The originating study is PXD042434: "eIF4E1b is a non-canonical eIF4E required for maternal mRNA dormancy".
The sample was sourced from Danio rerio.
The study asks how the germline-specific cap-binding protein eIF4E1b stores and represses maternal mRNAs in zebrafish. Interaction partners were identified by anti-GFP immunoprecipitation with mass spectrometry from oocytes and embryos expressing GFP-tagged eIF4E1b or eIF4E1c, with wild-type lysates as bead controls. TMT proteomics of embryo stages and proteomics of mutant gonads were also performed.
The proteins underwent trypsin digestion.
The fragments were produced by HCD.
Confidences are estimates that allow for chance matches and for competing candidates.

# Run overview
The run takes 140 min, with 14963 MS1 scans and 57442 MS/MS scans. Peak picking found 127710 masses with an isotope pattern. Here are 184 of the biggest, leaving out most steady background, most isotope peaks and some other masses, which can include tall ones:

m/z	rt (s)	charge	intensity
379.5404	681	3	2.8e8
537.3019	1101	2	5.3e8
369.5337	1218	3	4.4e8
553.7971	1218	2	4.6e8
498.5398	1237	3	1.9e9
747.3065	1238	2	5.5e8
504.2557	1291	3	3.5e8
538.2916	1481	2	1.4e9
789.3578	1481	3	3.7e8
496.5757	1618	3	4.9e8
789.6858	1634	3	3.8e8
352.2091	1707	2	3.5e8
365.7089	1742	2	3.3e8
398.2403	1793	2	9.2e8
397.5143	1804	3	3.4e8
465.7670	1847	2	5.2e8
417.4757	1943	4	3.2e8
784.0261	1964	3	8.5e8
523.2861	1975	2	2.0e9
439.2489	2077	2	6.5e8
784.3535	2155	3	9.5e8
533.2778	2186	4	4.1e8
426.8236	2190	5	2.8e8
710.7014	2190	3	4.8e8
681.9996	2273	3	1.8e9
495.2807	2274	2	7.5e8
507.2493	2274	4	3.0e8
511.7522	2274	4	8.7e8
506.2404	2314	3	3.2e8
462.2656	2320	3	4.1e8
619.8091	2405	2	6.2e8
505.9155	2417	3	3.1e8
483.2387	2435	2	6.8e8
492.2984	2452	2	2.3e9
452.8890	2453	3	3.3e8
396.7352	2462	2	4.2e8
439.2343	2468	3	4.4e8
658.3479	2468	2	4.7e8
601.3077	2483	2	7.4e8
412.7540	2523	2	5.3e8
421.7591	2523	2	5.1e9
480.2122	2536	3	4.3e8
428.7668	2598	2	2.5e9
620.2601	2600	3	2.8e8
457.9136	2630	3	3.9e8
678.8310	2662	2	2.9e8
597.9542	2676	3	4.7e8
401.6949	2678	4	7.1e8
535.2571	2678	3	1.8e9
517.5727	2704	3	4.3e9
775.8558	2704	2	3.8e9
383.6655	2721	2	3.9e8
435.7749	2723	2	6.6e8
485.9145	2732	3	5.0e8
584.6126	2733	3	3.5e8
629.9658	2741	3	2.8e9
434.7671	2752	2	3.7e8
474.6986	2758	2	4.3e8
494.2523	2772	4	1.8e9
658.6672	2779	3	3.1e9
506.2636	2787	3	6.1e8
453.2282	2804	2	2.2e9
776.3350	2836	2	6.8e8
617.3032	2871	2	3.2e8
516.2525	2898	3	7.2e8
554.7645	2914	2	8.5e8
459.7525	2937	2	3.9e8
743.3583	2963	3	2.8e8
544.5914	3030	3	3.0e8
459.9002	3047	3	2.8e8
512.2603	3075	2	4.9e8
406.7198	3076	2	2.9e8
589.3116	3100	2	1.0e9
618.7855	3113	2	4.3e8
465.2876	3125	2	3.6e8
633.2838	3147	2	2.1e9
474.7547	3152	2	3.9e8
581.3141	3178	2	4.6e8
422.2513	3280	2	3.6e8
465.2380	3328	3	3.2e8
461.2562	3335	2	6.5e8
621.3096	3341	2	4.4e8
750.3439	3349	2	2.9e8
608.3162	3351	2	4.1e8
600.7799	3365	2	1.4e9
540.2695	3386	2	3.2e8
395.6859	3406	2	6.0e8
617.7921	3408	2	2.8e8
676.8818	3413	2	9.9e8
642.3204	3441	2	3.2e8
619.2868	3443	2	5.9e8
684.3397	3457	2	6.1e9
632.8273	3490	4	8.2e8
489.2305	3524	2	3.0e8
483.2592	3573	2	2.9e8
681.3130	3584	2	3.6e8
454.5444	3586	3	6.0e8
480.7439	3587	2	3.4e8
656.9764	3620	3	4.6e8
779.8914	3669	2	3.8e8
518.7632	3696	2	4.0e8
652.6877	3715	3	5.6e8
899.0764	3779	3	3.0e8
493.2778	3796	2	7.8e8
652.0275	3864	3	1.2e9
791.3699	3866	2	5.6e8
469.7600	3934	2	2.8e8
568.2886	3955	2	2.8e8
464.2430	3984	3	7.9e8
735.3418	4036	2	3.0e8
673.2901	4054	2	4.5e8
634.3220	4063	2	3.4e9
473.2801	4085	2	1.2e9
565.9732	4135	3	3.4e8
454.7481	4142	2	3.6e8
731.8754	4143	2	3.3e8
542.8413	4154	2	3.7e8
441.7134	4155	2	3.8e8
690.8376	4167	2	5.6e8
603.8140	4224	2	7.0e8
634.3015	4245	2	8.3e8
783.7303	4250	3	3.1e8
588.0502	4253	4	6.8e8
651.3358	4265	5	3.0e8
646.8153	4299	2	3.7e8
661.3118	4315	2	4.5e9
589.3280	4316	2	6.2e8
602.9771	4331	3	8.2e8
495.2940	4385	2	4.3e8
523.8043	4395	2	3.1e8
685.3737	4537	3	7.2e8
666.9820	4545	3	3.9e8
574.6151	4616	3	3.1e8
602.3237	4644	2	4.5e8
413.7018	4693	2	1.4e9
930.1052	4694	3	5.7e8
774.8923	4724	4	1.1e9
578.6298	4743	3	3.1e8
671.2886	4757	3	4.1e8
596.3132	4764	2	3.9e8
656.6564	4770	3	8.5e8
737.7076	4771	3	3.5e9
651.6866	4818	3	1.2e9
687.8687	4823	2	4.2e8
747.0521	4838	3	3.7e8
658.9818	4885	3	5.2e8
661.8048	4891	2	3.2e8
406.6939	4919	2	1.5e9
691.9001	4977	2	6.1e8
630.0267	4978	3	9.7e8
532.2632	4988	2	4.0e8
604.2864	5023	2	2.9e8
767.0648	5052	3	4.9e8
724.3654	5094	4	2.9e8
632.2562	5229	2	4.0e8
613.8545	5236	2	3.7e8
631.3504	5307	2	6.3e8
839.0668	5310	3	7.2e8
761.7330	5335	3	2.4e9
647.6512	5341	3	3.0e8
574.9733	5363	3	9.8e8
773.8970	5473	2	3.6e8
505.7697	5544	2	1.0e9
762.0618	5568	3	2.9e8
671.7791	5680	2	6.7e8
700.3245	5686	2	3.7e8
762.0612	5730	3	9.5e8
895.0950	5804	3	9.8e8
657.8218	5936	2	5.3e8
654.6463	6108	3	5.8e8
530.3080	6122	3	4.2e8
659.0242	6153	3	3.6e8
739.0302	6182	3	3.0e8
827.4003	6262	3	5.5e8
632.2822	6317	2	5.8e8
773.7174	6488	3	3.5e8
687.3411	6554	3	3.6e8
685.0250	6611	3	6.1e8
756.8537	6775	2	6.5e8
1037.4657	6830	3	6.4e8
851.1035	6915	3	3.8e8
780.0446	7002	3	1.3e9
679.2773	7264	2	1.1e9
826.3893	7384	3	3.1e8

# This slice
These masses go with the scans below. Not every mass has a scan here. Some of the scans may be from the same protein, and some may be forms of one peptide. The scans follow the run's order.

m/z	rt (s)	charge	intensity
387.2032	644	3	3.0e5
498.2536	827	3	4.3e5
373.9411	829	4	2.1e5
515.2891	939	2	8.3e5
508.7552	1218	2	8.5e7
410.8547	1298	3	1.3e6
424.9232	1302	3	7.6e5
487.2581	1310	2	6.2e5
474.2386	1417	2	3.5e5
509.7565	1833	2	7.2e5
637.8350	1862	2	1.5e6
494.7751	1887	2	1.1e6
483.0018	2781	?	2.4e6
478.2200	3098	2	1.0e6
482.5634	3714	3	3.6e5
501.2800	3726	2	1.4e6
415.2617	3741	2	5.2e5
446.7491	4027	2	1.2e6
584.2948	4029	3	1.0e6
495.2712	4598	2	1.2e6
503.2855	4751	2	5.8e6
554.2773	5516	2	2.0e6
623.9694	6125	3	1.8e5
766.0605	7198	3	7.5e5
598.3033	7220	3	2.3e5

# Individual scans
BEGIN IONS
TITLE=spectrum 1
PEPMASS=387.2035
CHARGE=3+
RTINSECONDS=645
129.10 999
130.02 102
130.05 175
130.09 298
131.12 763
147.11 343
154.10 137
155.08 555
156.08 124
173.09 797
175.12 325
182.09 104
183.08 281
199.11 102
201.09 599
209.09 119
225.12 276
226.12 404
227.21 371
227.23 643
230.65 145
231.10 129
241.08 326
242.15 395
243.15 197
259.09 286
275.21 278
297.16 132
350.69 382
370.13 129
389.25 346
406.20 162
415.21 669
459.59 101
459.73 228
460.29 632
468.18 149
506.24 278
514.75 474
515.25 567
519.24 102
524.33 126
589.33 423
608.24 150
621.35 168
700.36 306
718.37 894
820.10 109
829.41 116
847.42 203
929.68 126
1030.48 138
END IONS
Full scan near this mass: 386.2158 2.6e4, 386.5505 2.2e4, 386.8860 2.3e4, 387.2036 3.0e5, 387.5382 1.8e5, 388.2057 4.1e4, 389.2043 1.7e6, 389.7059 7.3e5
What it could be:
1) LQAEEEANKK - 99%
Assigned peaks:
- y_1-H2O, 129.10
- y_1-NH3, 130.09
- y_1, 147.11
- int. AE-CO, 173.09
- int. AE-H2O, 183.08
- int. AE, 201.09
- b_2-NH3, 225.12
- y_4^2, 230.65
- int. EE-CO, 231.10
- int. EE-H2O, 241.08
- b_2, 242.15
- int. NK, 243.15
- int. EE, 259.09
- y_2, 275.21
- y_6-H2O^2, 350.69
- y_3, 389.25
- y_7-H2O^2, 415.21
- y_8^2, 459.73
- y_4, 460.29
- y_9-H2O^2, 514.75
- y_9-NH3^2, 515.25
- y_5, 589.33
- y_6-H2O, 700.36
- y_6, 718.37
- y_7-H2O, 829.41
- y_7, 847.42

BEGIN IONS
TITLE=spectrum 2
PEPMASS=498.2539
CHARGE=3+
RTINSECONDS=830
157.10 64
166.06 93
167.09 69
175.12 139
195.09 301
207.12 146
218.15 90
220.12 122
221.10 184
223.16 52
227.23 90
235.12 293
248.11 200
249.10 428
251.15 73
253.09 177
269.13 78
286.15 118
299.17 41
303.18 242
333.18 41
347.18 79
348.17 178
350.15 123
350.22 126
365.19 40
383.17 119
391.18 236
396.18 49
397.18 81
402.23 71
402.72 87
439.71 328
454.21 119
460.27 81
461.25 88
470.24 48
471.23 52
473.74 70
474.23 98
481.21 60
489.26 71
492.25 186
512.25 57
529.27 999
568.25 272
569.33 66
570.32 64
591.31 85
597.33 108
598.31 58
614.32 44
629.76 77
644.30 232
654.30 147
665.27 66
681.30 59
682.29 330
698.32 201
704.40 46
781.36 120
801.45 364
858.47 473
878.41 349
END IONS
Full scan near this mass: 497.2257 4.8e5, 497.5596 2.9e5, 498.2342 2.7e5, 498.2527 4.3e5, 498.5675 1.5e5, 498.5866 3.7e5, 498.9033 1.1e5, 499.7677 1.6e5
What it could be:
1) QHVLHPHDPEQR - 99%
Assigned peaks:
- y_1, 175.12
- int. HP-CO, 207.12
- int. LH-CO, 223.16
- int. HP, 235.12
- b_2-H2O, 248.11
- b_2-NH3, 249.10
- int. LH, 251.15
- int. HD, 253.09
- y_2-NH3, 286.15
- b_5-H2O^2, 299.17
- y_2, 303.18
- b_3-H2O, 347.18
- b_3-NH3, 348.17
- int. PHD, 350.15
- int. HVL, 350.22
- b_3, 365.19
- y_6^2, 391.18
- y_7^2, 439.71
- b_4-H2O, 460.27
- b_4-NH3, 461.25
- b_8-H2O^2, 473.74
- b_8-NH3^2, 474.23
- p-H2O^3, 492.25
- y_4-NH3, 512.25
- y_4, 529.27
- b_5-H2O, 597.33
- b_5-NH3, 598.31
- y_10^2, 614.32
- y_5, 644.30
- y_6, 781.36
- y_7, 878.41
Likely interfering peptide: HGPIVESTR [z=2] - b_2 195.09, y_5 591.31, y_6 704.40, y_7 801.45, y_8 858.47

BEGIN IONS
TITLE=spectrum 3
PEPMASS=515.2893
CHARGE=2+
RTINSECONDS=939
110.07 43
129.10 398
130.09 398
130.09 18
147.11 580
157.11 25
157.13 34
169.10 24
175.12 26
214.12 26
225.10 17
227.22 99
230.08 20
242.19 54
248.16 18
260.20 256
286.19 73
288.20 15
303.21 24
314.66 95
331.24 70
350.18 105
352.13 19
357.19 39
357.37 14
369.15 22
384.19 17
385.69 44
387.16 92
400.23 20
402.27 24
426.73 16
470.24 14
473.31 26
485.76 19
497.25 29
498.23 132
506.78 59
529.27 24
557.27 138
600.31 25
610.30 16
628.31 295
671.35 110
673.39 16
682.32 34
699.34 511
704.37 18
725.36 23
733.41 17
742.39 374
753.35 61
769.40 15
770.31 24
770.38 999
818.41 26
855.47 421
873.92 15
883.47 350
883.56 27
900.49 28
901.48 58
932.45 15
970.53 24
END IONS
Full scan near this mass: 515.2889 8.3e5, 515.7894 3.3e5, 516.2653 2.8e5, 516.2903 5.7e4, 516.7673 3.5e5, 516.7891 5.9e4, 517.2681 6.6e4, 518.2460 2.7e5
What it could be:
1) RAEAEAAALK - 99%
Assigned peaks:
- y_1-H2O, 129.10
- y_1-NH3, 130.09
- y_1, 147.11
- int. AAA, 214.12
- y_2-H2O, 242.19
- y_2, 260.20
- b_6^2, 314.66
- y_3, 331.24
- b_7^2, 350.18
- b_3, 357.19
- b_8^2, 385.69
- y_4, 402.27
- y_5, 473.31
- p-NH3^2, 506.78
- a_5, 529.27
- b_5, 557.27
- a_6, 600.31
- b_6-H2O, 610.30
- b_6, 628.31
- a_7, 671.35
- y_7, 673.39
- b_7-NH3, 682.32
- b_7, 699.34
- a_8, 742.39
- b_8-NH3, 753.35
- b_8, 770.38
- a_9, 855.47
- b_9, 883.47

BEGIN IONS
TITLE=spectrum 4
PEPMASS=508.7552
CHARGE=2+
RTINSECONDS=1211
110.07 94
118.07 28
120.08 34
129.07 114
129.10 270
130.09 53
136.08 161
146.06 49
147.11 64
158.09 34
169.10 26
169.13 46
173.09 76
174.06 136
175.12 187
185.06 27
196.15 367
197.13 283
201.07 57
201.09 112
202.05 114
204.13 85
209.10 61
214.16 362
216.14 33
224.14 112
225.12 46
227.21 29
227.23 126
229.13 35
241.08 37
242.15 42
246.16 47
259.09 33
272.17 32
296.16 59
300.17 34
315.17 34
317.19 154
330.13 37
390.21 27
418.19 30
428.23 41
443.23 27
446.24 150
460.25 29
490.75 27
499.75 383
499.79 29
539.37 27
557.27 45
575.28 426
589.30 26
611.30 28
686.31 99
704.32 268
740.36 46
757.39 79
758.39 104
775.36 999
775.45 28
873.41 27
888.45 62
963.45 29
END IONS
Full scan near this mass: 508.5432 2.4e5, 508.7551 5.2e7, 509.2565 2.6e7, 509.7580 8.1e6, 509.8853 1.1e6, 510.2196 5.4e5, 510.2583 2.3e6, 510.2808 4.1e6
What it could be:
1) QIAEEEAAR - 99%
Assigned peaks:
- y_1-NH3, 158.09
- int. AE-CO, 173.09
- y_1, 175.12
- int. AE, 201.09
- a_2, 214.16
- b_2-H2O, 224.14
- b_2-NH3, 225.12
- y_2-NH3, 229.13
- int. EE-H2O, 241.08
- b_2, 242.15
- y_2, 246.16
- int. EE, 259.09
- b_3-NH3, 296.16
- y_3-NH3, 300.17
- y_3, 317.19
- int. AEE, 330.13
- y_4-H2O, 428.23
- y_4, 446.24
- p-H2O^2, 499.75
- y_5-H2O, 557.27
- y_5, 575.28
- y_6-H2O, 686.31
- y_6, 704.32
- y_7, 775.36
- y_8, 888.45

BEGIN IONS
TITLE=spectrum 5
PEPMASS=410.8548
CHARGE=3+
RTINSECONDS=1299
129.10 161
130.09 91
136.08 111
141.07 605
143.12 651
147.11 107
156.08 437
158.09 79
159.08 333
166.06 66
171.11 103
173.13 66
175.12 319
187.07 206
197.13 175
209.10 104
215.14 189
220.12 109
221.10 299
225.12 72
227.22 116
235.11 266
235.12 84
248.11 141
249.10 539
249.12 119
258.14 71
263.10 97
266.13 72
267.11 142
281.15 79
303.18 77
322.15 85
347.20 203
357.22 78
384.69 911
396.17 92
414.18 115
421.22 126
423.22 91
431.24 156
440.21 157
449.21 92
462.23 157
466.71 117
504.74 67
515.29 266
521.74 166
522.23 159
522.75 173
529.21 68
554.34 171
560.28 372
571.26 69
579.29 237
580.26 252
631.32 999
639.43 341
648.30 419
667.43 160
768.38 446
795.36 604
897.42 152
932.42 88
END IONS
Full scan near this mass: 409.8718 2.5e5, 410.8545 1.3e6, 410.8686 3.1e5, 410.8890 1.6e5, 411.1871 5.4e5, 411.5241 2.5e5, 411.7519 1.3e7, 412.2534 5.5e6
What it could be:
1) ADFEHAEQQR - 99%
Assigned peaks:
- y_1-NH3, 158.09
- a_2, 159.08
- y_1, 175.12
- b_2, 187.07
- y_2, 303.18
- y_6^2, 384.69
- int. FEH-H2O, 396.17
- int. FEH, 414.18
- y_3, 431.24
- y_7-H2O^2, 440.21
- y_7^2, 449.21
- y_8^2, 522.75
- int. DFEH, 529.21
- y_4, 560.28
- y_9-H2O^2, 571.26
- y_9^2, 580.26
- y_5, 631.32
- y_6, 768.38
- y_7, 897.42

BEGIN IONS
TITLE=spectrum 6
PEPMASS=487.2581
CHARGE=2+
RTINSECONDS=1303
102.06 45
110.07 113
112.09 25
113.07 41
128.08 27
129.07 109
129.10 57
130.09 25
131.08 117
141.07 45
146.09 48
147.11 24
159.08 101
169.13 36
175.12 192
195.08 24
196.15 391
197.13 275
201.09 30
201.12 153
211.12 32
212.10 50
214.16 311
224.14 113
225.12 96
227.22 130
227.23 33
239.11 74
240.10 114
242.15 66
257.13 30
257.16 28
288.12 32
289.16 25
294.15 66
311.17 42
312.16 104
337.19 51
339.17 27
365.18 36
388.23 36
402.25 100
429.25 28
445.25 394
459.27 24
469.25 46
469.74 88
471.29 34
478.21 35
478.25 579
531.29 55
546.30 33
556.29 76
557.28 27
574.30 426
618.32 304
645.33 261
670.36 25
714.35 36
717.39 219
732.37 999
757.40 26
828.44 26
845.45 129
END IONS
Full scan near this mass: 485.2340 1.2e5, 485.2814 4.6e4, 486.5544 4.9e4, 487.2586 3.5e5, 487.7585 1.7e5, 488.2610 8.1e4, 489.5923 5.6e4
What it could be:
1) QLSAEGNVR - 99%
Assigned peaks:
- immonium E, 102.06
- immonium R-NH3, 112.09
- int. SA-CO, 131.08
- int. SA-H2O, 141.07
- int. SA, 159.08
- y_1, 175.12
- int. AE, 201.09
- int. LS, 201.12
- a_2, 214.16
- b_2-H2O, 224.14
- b_2-NH3, 225.12
- b_2, 242.15
- y_2-NH3, 257.16
- int. SAE, 288.12
- b_3-H2O, 311.17
- b_3-NH3, 312.16
- y_3, 388.23
- y_4, 445.25
- p-H2O^2, 478.25
- y_5-H2O, 556.29
- y_5, 574.30
- y_6, 645.33
- y_7-H2O, 714.35
- y_7, 732.37
- y_8, 845.45

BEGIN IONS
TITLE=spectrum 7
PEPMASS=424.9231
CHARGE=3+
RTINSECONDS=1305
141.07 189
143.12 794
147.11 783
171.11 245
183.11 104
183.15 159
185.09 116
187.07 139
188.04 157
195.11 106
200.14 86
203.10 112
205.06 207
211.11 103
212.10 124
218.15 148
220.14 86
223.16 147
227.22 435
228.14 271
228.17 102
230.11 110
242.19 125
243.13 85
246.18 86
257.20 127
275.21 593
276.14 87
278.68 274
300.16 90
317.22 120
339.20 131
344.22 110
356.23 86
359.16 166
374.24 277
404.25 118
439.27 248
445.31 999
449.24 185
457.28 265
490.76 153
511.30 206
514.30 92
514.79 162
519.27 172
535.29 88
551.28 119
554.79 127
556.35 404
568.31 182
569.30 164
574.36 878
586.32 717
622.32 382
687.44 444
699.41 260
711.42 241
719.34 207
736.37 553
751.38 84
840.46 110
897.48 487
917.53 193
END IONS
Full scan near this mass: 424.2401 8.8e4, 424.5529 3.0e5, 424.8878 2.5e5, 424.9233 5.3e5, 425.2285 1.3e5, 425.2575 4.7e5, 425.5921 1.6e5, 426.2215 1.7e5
What it could be:
1) KVQTELEGIKK - 99%
Assigned peaks:
- y_1, 147.11
- int. EG, 187.07
- int. QT-H2O, 212.10
- b_4-H2O^2, 220.14
- y_4^2, 223.16
- b_2, 228.17
- int. QT, 230.11
- int. IK, 242.19
- int. EL, 243.13
- y_2-H2O, 257.20
- y_2, 275.21
- y_5-H2O^2, 278.68
- int. LEG, 300.16
- b_3-NH3, 339.20
- y_6^2, 344.22
- b_3, 356.23
- int. QTE, 359.16
- b_4-H2O, 439.27
- y_4, 445.31
- b_4, 457.28
- y_9-H2O^2, 514.30
- y_9-NH3^2, 514.79
- y_5-H2O, 556.35
- b_5-H2O, 568.31
- b_5-NH3, 569.30
- y_5, 574.36
- b_5, 586.32
- y_6, 687.44
- b_6, 699.41
- y_8, 917.53
Likely interfering peptide: VAGM[+15.9949]GESLHGAVK [z=3] - b_2 171.11, b_3 228.14, y_2 246.18, y_3 317.22, y_4 374.24, y_5 511.30, y_7 711.42, y_8 840.46, y_9 897.48

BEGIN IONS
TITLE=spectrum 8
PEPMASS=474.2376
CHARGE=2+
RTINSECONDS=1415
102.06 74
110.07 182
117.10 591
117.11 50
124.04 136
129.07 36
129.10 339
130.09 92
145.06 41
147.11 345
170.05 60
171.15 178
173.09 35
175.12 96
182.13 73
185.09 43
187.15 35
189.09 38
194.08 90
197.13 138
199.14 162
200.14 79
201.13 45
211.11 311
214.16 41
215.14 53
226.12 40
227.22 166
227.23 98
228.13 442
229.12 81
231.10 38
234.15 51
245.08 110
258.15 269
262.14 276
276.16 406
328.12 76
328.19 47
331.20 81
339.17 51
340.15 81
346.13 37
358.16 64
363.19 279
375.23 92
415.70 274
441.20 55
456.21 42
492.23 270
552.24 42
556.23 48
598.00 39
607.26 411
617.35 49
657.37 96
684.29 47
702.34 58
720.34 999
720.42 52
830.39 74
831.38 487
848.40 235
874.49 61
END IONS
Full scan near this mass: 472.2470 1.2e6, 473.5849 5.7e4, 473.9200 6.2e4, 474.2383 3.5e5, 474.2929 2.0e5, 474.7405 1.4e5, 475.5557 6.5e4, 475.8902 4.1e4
What it could be:
1) VQLDETDK - 99%
Assigned peaks:
- immonium E, 102.06
- y_1-H2O, 129.10
- y_1-NH3, 130.09
- y_1, 147.11
- a_2, 200.14
- int. LD-CO, 201.13
- b_2-NH3, 211.11
- b_2, 228.13
- int. LD, 229.12
- int. ET, 231.10
- int. DE, 245.08
- y_2, 262.14
- int. DET-H2O, 328.12
- int. LDE-H2O, 340.15
- int. DET, 346.13
- int. LDE, 358.16
- y_3, 363.19
- y_7-H2O^2, 415.70
- y_4, 492.23
- y_5, 607.26
- y_6-H2O, 702.34
- y_6, 720.34
- y_7-H2O, 830.39
- y_7-NH3, 831.38
- y_7, 848.40

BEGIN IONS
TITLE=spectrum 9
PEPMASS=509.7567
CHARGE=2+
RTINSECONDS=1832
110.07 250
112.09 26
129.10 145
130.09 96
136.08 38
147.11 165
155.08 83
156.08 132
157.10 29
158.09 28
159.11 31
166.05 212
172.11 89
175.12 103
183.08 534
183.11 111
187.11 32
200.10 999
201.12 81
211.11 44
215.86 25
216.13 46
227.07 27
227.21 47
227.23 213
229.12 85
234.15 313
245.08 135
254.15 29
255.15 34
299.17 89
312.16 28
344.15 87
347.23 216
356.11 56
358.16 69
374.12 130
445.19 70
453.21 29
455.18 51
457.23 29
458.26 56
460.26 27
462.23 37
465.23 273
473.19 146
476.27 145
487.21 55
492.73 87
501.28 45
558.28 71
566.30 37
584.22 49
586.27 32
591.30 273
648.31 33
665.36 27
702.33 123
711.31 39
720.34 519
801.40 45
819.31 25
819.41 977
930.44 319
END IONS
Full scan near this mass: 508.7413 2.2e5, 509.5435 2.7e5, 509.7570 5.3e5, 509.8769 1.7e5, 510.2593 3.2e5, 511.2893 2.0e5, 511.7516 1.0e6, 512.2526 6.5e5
What it could be:
1) AQVEDELSK - 99%
Assigned peaks:
- y_1-H2O, 129.10
- y_1-NH3, 130.09
- y_1, 147.11
- a_2, 172.11
- b_2-NH3, 183.08
- int. LS-H2O, 183.11
- b_2, 200.10
- int. LS, 201.12
- int. VE-H2O, 211.11
- y_2-H2O, 216.13
- int. ED-H2O, 227.07
- int. VE, 229.12
- y_2, 234.15
- int. ED, 245.08
- b_3, 299.17
- int. VED, 344.15
- y_3, 347.23
- int. EDE-H2O, 356.11
- int. DEL, 358.16
- int. EDE, 374.12
- int. DELS, 445.19
- y_4-H2O, 458.26
- y_8-H2O^2, 465.23
- int. VEDE, 473.19
- y_4, 476.27
- int. EDEL, 487.21
- y_5, 591.30
- y_6-H2O, 702.33
- y_6, 720.34
- y_7-H2O, 801.40
- y_7, 819.41
- y_8-NH3, 930.44

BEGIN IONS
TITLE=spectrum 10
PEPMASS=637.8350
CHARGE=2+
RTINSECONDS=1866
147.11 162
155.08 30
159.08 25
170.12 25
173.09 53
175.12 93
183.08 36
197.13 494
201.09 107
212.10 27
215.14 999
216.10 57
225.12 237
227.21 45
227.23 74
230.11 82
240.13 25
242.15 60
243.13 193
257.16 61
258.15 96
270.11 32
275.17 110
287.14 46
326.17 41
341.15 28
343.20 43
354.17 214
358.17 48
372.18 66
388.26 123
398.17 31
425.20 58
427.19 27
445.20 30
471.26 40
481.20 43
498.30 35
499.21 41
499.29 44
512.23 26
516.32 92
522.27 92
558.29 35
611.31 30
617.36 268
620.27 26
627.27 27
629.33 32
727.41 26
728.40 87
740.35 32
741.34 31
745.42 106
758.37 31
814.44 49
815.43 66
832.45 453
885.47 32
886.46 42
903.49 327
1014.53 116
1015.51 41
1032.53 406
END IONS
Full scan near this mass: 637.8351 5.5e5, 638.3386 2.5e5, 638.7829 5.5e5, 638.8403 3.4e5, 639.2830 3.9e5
What it could be:
1) EIEASQTQLQK - 99%
Assigned peaks:
- y_1, 147.11
- int. AS, 159.08
- int. EA-CO, 173.09
- int. EA-H2O, 183.08
- int. EA, 201.09
- int. QT-H2O, 212.10
- a_2, 215.14
- int. SQ, 216.10
- b_2-H2O, 225.12
- int. QT, 230.11
- int. QL, 242.15
- b_2, 243.13
- y_2-H2O, 257.16
- y_2-NH3, 258.15
- y_2, 275.17
- int. ASQ, 287.14
- int. TQL, 343.20
- b_3-H2O, 354.17
- int. QTQ, 358.17
- b_3, 372.18
- y_3, 388.26
- b_4-H2O, 425.20
- int. SQTQ, 445.20
- int. QTQL, 471.26
- y_4-H2O, 498.30
- y_4-NH3, 499.29
- b_5-H2O, 512.23
- y_4, 516.32
- y_5, 617.36
- p-NH3^2, 629.33
- y_6-H2O, 727.41
- y_6-NH3, 728.40
- b_7-H2O, 741.34
- y_6, 745.42
- y_7-H2O, 814.44
- y_7-NH3, 815.43
- y_7, 832.45
- y_8-H2O, 885.47
- y_8-NH3, 886.46
- y_8, 903.49
- y_9-H2O, 1014.53
- y_9-NH3, 1015.51
- y_9, 1032.53

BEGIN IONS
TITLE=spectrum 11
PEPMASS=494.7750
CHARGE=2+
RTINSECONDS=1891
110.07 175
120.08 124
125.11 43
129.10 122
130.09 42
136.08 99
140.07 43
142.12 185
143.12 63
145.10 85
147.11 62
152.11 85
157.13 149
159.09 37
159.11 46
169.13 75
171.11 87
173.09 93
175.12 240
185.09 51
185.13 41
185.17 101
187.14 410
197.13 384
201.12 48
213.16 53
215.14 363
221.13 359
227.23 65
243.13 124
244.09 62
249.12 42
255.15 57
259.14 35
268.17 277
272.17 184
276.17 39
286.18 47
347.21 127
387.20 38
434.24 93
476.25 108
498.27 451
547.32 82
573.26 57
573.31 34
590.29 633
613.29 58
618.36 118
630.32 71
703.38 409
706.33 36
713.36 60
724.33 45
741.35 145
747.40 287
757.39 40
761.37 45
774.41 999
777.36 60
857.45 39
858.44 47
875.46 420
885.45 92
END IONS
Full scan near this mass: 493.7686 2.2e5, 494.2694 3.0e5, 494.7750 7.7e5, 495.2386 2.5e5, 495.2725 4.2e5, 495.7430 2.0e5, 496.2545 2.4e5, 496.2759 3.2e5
What it could be:
1) LTAINEATR - 99%
Assigned peaks:
- int. TA-CO, 145.10
- int. AI-CO, 157.13
- int. TA, 173.09
- y_1, 175.12
- int. AI, 185.13
- a_2, 187.14
- b_2-H2O, 197.13
- b_2, 215.14
- int. NE, 244.09
- y_2-NH3, 259.14
- b_3-H2O, 268.17
- y_2, 276.17
- b_3, 286.18
- y_3, 347.21
- y_4, 476.25
- y_5-NH3, 573.26
- y_5, 590.29
- y_6, 703.38
- y_7-NH3, 757.39
- y_7, 774.41
- y_8-H2O, 857.45
- y_8-NH3, 858.44
- y_8, 875.46

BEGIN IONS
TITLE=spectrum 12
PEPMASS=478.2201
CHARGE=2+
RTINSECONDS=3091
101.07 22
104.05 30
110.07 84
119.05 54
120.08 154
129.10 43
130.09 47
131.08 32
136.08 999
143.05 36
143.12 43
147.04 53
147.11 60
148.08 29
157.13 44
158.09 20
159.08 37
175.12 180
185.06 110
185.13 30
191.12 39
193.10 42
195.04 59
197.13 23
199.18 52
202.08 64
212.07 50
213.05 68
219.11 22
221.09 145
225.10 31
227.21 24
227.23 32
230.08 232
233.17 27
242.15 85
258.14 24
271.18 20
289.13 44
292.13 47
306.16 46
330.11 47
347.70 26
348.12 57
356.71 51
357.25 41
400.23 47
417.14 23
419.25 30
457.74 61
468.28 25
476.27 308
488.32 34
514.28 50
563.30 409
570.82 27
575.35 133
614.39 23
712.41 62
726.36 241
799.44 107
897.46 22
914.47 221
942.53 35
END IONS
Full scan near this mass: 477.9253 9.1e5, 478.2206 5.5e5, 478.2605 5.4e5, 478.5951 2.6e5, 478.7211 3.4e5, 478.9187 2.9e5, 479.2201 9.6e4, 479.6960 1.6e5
What it could be:
1) DNYSGLMR - 99%
Assigned peaks:
- immonium M, 104.05
- immonium Y, 136.08
- y_1-NH3, 158.09
- y_1, 175.12
- a_2, 202.08
- b_2-H2O, 212.07
- b_2-NH3, 213.05
- b_2, 230.08
- int. SGL, 258.14
- y_2-NH3, 289.13
- y_2, 306.16
- y_3, 419.25
- y_4, 476.27
- y_5, 563.30
- y_6, 726.36
Likely interfering peptide: YGALIDSHSTVIR [z=3] - b_2 221.09, b_3 292.13, y_4 488.32, y_5 575.35, y_6 712.41, y_7 799.44, y_8 914.47

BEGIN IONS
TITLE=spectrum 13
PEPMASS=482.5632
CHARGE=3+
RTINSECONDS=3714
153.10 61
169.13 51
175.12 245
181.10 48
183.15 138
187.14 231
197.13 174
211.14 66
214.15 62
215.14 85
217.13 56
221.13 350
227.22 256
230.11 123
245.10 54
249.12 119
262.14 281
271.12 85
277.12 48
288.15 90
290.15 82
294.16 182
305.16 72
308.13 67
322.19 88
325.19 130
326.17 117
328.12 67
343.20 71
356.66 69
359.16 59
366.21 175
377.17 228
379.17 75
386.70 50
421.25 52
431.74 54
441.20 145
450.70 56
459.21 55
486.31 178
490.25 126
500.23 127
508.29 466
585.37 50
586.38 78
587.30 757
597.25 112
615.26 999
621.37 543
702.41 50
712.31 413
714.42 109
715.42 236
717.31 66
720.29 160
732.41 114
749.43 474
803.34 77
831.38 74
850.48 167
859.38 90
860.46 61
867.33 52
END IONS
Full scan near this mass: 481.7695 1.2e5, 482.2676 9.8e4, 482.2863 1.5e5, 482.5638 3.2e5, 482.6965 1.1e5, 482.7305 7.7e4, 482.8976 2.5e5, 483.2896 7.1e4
What it could be:
1) MRPDDPFPLDDK - 99%
Assigned peaks:
- y_2, 262.14
- b_2-NH3, 271.12
- b_2, 288.15
- y_5^2, 294.16
- b_5^2, 308.13
- int. PLD, 326.17
- int. PDD, 328.12
- b_6^2, 356.66
- y_3-H2O, 359.16
- y_3, 377.17
- int. PLDD, 441.20
- y_4, 490.25
- b_4, 500.23
- y_5, 587.30
- b_5-H2O, 597.25
- b_5, 615.26
- b_6, 712.31
- a_7, 831.38
- b_7, 859.38

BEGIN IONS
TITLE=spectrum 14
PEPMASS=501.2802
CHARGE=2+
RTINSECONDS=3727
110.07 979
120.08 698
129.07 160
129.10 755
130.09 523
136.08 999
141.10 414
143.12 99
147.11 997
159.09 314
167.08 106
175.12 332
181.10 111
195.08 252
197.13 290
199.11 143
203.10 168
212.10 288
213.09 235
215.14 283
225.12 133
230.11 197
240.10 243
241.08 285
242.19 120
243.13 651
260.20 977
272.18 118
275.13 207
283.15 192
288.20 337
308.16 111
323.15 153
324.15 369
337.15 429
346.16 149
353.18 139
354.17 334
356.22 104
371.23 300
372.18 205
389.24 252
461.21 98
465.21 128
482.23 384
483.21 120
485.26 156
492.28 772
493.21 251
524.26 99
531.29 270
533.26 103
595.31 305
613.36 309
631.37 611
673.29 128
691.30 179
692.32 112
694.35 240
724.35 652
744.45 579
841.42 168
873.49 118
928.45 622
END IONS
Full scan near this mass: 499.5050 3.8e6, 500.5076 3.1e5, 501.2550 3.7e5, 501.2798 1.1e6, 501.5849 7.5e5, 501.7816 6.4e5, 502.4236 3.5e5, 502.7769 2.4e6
What it could be:
1) QELELELK - 98%
Assigned peaks:
- y_1-H2O, 129.10
- y_1-NH3, 130.09
- y_1, 147.11
- a_2, 230.11
- b_2-H2O, 240.10
- b_2-NH3, 241.08
- y_2-H2O, 242.19
- y_2, 260.20
- b_3-H2O, 353.18
- b_3-NH3, 354.17
- int. LEL, 356.22
- y_3-H2O, 371.23
- int. ELE, 372.18
- y_3, 389.24
- b_4-H2O, 482.23
- b_4-NH3, 483.21
- int. ELEL, 485.26
- p-H2O^2, 492.28
- b_5-H2O, 595.31
- y_5-H2O, 613.36
- y_5, 631.37
- b_6-H2O, 724.35
- y_6, 744.45
- y_7, 873.49

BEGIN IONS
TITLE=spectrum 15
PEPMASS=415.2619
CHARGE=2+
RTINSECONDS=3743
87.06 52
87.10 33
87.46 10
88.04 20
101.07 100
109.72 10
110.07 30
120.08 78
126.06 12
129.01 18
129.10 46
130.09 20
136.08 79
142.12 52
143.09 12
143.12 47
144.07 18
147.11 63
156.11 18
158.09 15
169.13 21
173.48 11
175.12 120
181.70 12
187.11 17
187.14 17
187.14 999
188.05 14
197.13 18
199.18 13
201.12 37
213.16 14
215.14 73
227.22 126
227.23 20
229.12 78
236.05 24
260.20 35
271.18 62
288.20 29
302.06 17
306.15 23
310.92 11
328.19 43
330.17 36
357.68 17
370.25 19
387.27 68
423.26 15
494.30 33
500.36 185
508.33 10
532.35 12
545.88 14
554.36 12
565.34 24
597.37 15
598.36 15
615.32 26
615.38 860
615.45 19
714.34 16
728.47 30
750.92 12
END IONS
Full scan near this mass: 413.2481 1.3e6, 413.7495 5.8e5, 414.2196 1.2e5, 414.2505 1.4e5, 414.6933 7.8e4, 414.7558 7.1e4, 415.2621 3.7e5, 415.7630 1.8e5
What it could be:
1) TIDLVIR - 95%
Assigned peaks:
- immonium D, 88.04
- y_1-NH3, 158.09
- y_1, 175.12
- a_2, 187.14
- b_2-H2O, 197.13
- int. ID-CO, 201.12
- int. LV, 213.16
- b_2, 215.14
- int. ID, 229.12
- y_2-NH3, 271.18
- y_2, 288.20
- int. DLV, 328.19
- b_3, 330.17
- y_3-NH3, 370.25
- y_3, 387.27
- y_4, 500.36
- y_5-H2O, 597.37
- y_5-NH3, 598.36
- y_5, 615.38
- y_6, 728.47

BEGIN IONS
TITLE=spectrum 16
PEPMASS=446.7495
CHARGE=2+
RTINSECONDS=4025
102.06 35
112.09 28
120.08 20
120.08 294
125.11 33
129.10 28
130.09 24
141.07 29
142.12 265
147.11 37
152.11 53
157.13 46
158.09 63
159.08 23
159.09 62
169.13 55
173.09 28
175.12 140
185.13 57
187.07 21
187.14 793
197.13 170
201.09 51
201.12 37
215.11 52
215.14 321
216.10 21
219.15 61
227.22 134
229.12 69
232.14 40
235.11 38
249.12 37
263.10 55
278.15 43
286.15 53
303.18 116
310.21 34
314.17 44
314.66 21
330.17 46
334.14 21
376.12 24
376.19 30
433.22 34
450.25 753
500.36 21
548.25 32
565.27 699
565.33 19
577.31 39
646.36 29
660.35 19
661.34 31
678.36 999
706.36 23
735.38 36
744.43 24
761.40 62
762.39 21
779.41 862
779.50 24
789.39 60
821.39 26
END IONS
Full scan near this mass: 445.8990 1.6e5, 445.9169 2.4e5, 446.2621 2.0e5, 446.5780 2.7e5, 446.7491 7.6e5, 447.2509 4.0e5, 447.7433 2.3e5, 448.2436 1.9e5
What it could be:
1) ITLDFAGR - 99%
Assigned peaks:
- immonium R-NH3, 112.09
- immonium F, 120.08
- y_1-NH3, 158.09
- y_1, 175.12
- a_2, 187.14
- b_2-H2O, 197.13
- int. LD-CO, 201.12
- y_2-NH3, 215.11
- b_2, 215.14
- int. LD, 229.12
- y_2, 232.14
- int. DF-CO, 235.11
- int. DF, 263.10
- y_3-NH3, 286.15
- y_3, 303.18
- b_3-H2O, 310.21
- int. TLD, 330.17
- int. DFA, 334.14
- int. LDF, 376.19
- y_4-NH3, 433.22
- y_4, 450.25
- y_5-NH3, 548.25
- y_5, 565.27
- y_6-H2O, 660.35
- y_6-NH3, 661.34
- y_6, 678.36
- y_7-H2O, 761.40
- y_7, 779.41

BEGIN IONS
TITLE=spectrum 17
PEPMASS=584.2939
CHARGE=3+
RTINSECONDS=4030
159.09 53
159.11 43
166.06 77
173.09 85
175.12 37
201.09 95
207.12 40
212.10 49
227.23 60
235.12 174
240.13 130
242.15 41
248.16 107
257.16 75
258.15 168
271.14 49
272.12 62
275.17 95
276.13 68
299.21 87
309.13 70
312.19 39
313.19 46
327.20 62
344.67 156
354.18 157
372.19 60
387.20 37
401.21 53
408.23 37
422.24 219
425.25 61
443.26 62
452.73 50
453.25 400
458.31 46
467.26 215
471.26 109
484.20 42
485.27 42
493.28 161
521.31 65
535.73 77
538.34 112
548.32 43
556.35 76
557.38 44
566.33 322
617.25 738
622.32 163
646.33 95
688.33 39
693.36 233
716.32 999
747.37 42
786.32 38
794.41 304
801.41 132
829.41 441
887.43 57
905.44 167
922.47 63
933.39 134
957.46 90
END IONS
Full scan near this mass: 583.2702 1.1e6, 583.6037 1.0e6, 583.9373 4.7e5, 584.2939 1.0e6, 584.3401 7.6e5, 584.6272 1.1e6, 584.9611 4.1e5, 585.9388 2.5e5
What it could be:
1) TERDDVLQTAEAFQK - 99%
Assigned peaks:
- int. TA, 173.09
- int. AE, 201.09
- int. LQ, 242.15
- y_2-H2O, 257.16
- y_2-NH3, 258.15
- int. AEA, 272.12
- y_2, 275.17
- int. FQ, 276.13
- b_5^2, 309.13
- b_3, 387.20
- y_3, 422.24
- y_8-H2O^2, 452.73
- y_4, 493.28
- b_5, 617.25
- y_5, 622.32
- a_6, 688.33
- y_6, 693.36
- b_6, 716.32
- y_7, 794.41
- a_7, 801.41
- b_7, 829.41
- y_8-NH3, 905.44
- y_8, 922.47
- b_8, 957.46

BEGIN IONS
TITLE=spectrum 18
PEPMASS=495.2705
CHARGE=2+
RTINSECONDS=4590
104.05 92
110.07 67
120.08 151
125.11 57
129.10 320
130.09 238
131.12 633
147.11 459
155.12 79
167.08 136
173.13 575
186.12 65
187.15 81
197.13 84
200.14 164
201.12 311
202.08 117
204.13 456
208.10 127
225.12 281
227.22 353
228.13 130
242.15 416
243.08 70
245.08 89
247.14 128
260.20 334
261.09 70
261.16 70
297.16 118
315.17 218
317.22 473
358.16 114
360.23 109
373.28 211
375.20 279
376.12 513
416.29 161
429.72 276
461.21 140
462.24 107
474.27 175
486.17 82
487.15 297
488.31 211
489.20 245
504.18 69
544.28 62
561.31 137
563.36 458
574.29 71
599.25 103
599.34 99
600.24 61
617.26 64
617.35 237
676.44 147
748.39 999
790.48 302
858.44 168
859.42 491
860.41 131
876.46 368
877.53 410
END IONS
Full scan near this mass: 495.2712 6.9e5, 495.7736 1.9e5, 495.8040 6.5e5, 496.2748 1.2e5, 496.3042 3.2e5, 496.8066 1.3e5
What it could be:
1) IQMEDLLK - 99%
Assigned peaks:
- immonium M, 104.05
- y_1-H2O, 129.10
- y_1-NH3, 130.09
- y_1, 147.11
- b_2-NH3, 225.12
- b_2, 242.15
- y_2, 260.20
- int. EDL, 358.16
- y_3, 373.28
- int. MED, 376.12
- y_7-H2O^2, 429.72
- y_4, 488.31
- int. MEDL, 489.20
- int. QMED, 504.18
- b_5-H2O, 599.25
- y_5-H2O, 599.34
- b_5-NH3, 600.24
- b_5, 617.26
- y_5, 617.35
- y_6, 748.39
- y_7-H2O, 858.44
- y_7-NH3, 859.42
- y_7, 876.46
Likely interfering peptide: LSNIFVIGK [z=2] - b_2 201.12, y_2 204.13, b_3 315.17, y_3 317.22, y_4 416.29, y_5 563.36, y_6 676.44, y_7 790.48

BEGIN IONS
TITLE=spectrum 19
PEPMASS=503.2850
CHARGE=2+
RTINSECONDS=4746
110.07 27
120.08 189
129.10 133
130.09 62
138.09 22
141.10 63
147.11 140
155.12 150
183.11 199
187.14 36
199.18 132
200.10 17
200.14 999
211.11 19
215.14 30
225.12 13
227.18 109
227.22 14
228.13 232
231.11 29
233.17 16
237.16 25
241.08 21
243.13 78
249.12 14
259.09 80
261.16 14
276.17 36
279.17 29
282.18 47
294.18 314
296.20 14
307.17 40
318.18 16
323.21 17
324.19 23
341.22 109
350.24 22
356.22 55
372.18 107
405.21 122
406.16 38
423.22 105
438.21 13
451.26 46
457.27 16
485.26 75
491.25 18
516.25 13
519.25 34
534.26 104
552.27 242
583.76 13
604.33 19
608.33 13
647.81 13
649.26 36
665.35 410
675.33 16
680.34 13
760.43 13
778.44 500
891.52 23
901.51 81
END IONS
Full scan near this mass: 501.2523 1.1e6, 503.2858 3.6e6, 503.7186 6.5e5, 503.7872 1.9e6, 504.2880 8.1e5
What it could be:
1) NLLIEEFK - 99%
Assigned peaks:
- immonium F, 120.08
- y_1-H2O, 129.10
- y_1-NH3, 130.09
- y_1, 147.11
- int. LL-CO, 199.18
- a_2, 200.14
- b_2-NH3, 211.11
- int. IE-CO, 215.14
- int. IE-H2O, 225.12
- int. LL, 227.18
- b_2, 228.13
- int. EE-H2O, 241.08
- int. IE, 243.13
- int. EE, 259.09
- y_2-H2O, 276.17
- y_2, 294.18
- b_3-H2O, 323.21
- b_3-NH3, 324.19
- b_3, 341.22
- int. LIE, 356.22
- int. IEE, 372.18
- y_3-H2O, 405.21
- int. EEF, 406.16
- y_3, 423.22
- int. LIEE, 485.26
- int. IEEF, 519.25
- y_4-H2O, 534.26
- y_4, 552.27
- y_5, 665.35
- y_6-H2O, 760.43
- y_6, 778.44
- y_7, 891.52

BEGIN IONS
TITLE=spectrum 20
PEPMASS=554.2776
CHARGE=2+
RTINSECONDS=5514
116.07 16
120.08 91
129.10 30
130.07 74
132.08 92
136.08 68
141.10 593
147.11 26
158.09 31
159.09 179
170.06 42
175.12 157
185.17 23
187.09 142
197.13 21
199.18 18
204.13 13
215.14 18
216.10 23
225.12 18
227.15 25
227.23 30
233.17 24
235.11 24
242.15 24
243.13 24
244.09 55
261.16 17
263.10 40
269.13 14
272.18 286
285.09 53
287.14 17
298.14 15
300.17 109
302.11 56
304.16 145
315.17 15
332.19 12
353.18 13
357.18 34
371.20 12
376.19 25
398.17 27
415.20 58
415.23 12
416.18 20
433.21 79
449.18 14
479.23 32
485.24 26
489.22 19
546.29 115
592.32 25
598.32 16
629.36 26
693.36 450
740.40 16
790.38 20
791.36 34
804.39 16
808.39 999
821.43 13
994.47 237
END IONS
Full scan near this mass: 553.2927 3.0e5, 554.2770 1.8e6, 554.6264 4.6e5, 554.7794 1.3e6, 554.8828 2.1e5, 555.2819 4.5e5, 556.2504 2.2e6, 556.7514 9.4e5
What it could be:
1) LWDFIEER - 99%
Assigned peaks:
- immonium F, 120.08
- y_1-NH3, 158.09
- immonium W, 159.09
- y_1, 175.12
- int. IE-CO, 215.14
- int. IE-H2O, 225.12
- int. FI-CO, 233.17
- int. DF-CO, 235.11
- int. IE, 243.13
- int. FI, 261.16
- int. DF, 263.10
- a_2, 272.18
- y_2-NH3, 287.14
- b_2, 300.17
- int. WD, 302.11
- y_2, 304.16
- int. DFI, 376.19
- b_3, 415.20
- y_3-NH3, 416.18
- y_3, 433.21
- int. WDF, 449.18
- y_7-NH3^2, 489.22
- y_4, 546.29
- y_5, 693.36
- y_6-H2O, 790.38
- y_6-NH3, 791.36
- b_6, 804.39
- y_6, 808.39
- y_7, 994.47
Likely interfering peptide: NELQIELQTLM[+15.9949]QGK [z=3] - y_1 147.11, y_2 204.13, b_2 244.09, y_3 332.19, b_3 357.18, y_4 479.23, b_4 485.24, y_5 592.32, b_5 598.32, y_7 821.43

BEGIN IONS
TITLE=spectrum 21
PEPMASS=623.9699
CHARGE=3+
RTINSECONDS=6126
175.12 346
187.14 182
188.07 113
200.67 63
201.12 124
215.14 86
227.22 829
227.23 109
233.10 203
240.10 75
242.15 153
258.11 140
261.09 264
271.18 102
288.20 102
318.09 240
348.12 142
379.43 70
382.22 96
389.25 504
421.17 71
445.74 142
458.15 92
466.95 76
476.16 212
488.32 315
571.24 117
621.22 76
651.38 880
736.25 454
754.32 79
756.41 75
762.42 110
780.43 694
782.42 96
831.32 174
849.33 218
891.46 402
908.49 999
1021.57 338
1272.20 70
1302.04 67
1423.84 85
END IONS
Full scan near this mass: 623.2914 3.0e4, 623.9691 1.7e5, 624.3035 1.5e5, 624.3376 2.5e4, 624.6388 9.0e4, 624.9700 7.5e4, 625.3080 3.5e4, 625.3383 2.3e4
What it could be:
1) MESASDDIIQEYVTLR - 99%
Assigned peaks:
- y_1, 175.12
- int. TL-CO, 187.14
- int. VT, 201.12
- int. TL, 215.14
- a_2, 233.10
- int. QE-H2O, 240.10
- int. IQ, 242.15
- int. QE, 258.11
- b_2, 261.09
- y_2-NH3, 271.18
- y_2, 288.20
- int. SDD, 318.09
- b_3, 348.12
- y_3, 389.25
- int. QEY, 421.17
- y_7-H2O^2, 445.74
- y_4, 488.32
- b_6, 621.22
- y_5, 651.38
- b_7, 736.25
- y_6-H2O, 762.42
- y_6, 780.43
- b_8-H2O, 831.32
- b_8, 849.33
- y_7-NH3, 891.46
- y_7, 908.49
- y_8, 1021.57

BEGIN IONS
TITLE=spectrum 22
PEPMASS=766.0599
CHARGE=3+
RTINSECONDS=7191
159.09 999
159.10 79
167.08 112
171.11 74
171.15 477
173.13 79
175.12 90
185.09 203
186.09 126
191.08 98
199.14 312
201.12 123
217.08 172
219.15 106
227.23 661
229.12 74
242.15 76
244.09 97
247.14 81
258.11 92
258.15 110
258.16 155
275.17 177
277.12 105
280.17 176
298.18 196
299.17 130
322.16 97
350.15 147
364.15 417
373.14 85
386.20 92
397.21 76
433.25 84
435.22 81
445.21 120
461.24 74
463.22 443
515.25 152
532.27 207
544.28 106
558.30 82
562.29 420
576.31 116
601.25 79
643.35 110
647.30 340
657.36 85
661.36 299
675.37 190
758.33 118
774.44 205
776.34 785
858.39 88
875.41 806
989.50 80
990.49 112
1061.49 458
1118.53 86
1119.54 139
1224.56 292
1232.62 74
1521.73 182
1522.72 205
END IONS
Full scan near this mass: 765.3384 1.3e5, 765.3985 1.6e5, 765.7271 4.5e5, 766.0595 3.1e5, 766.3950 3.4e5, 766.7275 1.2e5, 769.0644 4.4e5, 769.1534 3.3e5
What it could be:
1) VVSEFVIPSIYWVEDQEQK at M+1 - 99%
Assigned peaks:
- immonium W, 159.09
- int. PS-H2O, 167.08
- a_2, 171.15
- int. SI-CO, 173.13
- int. PS, 185.09
- b_2, 199.14
- int. SI, 201.12
- int. SE, 217.08
- int. FV-CO, 219.15
- int. VE, 229.12
- int. DQ, 244.09
- int. FV, 247.14
- int. QE, 258.11
- y_2-NH3, 258.15
- y_2, 275.17
- int. EF, 277.12
- int. IPS-H2O, 280.17
- int. IPS, 298.18
- int. YW-CO, 322.16
- int. YW, 350.15
- int. SEF, 364.15
- int. EDQ, 373.14
- y_3-H2O, 386.20
- b_4-H2O, 397.21
- int. PSIY, 461.24
- int. VSEF, 463.22
- y_4-NH3, 515.25
- y_4, 532.27
- b_5-H2O, 544.28
- b_5, 562.29
- b_6-H2O, 643.35
- y_5, 647.30
- b_6, 661.36
- y_6-H2O, 758.33
- b_7, 774.44
- y_6, 776.34
- y_7-NH3, 858.39
- y_7, 875.41
- y_8, 1061.49
- y_9, 1224.56
- y_12, 1521.73
- y_12 isotope, 1522.72

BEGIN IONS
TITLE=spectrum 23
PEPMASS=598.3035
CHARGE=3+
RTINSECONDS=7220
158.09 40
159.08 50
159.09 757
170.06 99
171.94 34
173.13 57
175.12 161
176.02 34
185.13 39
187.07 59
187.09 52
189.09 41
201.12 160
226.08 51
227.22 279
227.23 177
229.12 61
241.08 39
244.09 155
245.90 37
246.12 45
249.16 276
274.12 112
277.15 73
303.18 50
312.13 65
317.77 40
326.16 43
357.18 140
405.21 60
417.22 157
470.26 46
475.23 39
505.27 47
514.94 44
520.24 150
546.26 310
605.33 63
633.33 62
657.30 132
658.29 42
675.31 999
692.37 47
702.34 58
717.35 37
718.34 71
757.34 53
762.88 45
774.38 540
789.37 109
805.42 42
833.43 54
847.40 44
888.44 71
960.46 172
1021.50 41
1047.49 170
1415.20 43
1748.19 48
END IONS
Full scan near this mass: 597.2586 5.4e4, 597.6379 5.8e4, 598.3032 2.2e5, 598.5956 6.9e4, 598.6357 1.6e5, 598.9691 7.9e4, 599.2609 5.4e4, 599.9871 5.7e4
What it could be:
1) YIQDLLSWVEENQR - 99%
Assigned peaks:
- y_1-NH3, 158.09
- immonium W, 159.09
- int. LS-CO, 173.13
- y_1, 175.12
- int. LS, 201.12
- int. DL, 229.12
- int. QD, 244.09
- int. SW-CO, 246.12
- a_2, 249.16
- int. SW, 274.12
- b_2, 277.15
- y_2, 303.18
- int. IQD, 357.18
- b_3, 405.21
- y_3, 417.22
- int. IQDL, 470.26
- b_4, 520.24
- y_4, 546.26
- a_5, 605.33
- b_5, 633.33
- y_5-H2O, 657.30
- y_5, 675.31
- y_6-NH3, 757.34
- y_6, 774.38
- y_7, 960.46
- y_8, 1047.49

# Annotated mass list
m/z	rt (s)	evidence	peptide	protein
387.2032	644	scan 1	LQAEEEANKK	pleca
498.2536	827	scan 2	QHVLHPHDPEQR	mkrn2
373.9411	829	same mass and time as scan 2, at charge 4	QHVLHPHDPEQR	mkrn2
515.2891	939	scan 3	RAEAEAAALK	pleca
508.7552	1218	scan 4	QIAEEEAAR	pleca
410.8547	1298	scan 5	ADFEHAEQQR	pleca
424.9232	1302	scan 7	KVQTELEGIKK	pleca
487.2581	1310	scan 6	QLSAEGNVR	mkrn2
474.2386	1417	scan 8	VQLDETDK	pleca
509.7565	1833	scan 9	AQVEDELSK	pleca
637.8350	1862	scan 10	EIEASQTQLQK	pleca
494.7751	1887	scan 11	LTAINEATR	pleca
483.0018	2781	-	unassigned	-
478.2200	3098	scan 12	DNYSGLMR	pleca
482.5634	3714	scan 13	MRPDDPFPLDDK	ccdc134
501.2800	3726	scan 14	QELELELK	pleca
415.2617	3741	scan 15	TIDLVIR	pleca
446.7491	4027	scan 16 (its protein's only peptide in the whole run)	ITLDFAGR	trip4 (rests on one peptide)
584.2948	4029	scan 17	TERDDVLQTAEAFQK	ccdc134
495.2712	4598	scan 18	IQMEDLLK	pleca
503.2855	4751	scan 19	NLLIEEFK	mkrn2
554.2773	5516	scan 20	LWDFIEER	mkrn2
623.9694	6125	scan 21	MESASDDIIQEYVTLR	pleca
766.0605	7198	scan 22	VVSEFVIPSIYWVEDQEQK at M+1	mkrn2
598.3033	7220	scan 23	YIQDLLSWVEENQR	pleca

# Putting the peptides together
- Scans 1, 3, 4, 5, 7, 8, 9, 10, 11, 12, 14, 15, 18, 21 and 23: 15 peptides of Plectin (pleca, A0A8M9P1W1). These scans cover residues 726-739, 858-865, 1241-1251, 1303-1309, 1337-1347, 1518-1533, 1856-1865, 1930-1939, 2028-2036, 2049-2057, 2152-2159, 2350-2359, 2394-2401, 2425-2433 and 2436-2443 of its 4778 residues.
- Scans 2, 6, 19, 20 and 22: 5 peptides of E3 ubiquitin-protein ligase makorin-2 (mkrn2, Q9DFG8). These scans cover residues 197-208, 292-318, 362-370 and 377-384 of its 414 residues.
- Scans 13 and 17: 2 peptides of Coiled-coil domain-containing protein 134 (ccdc134, A0A0G2KTT4). These scans cover residues 86-97 and 181-195 of its 226 residues.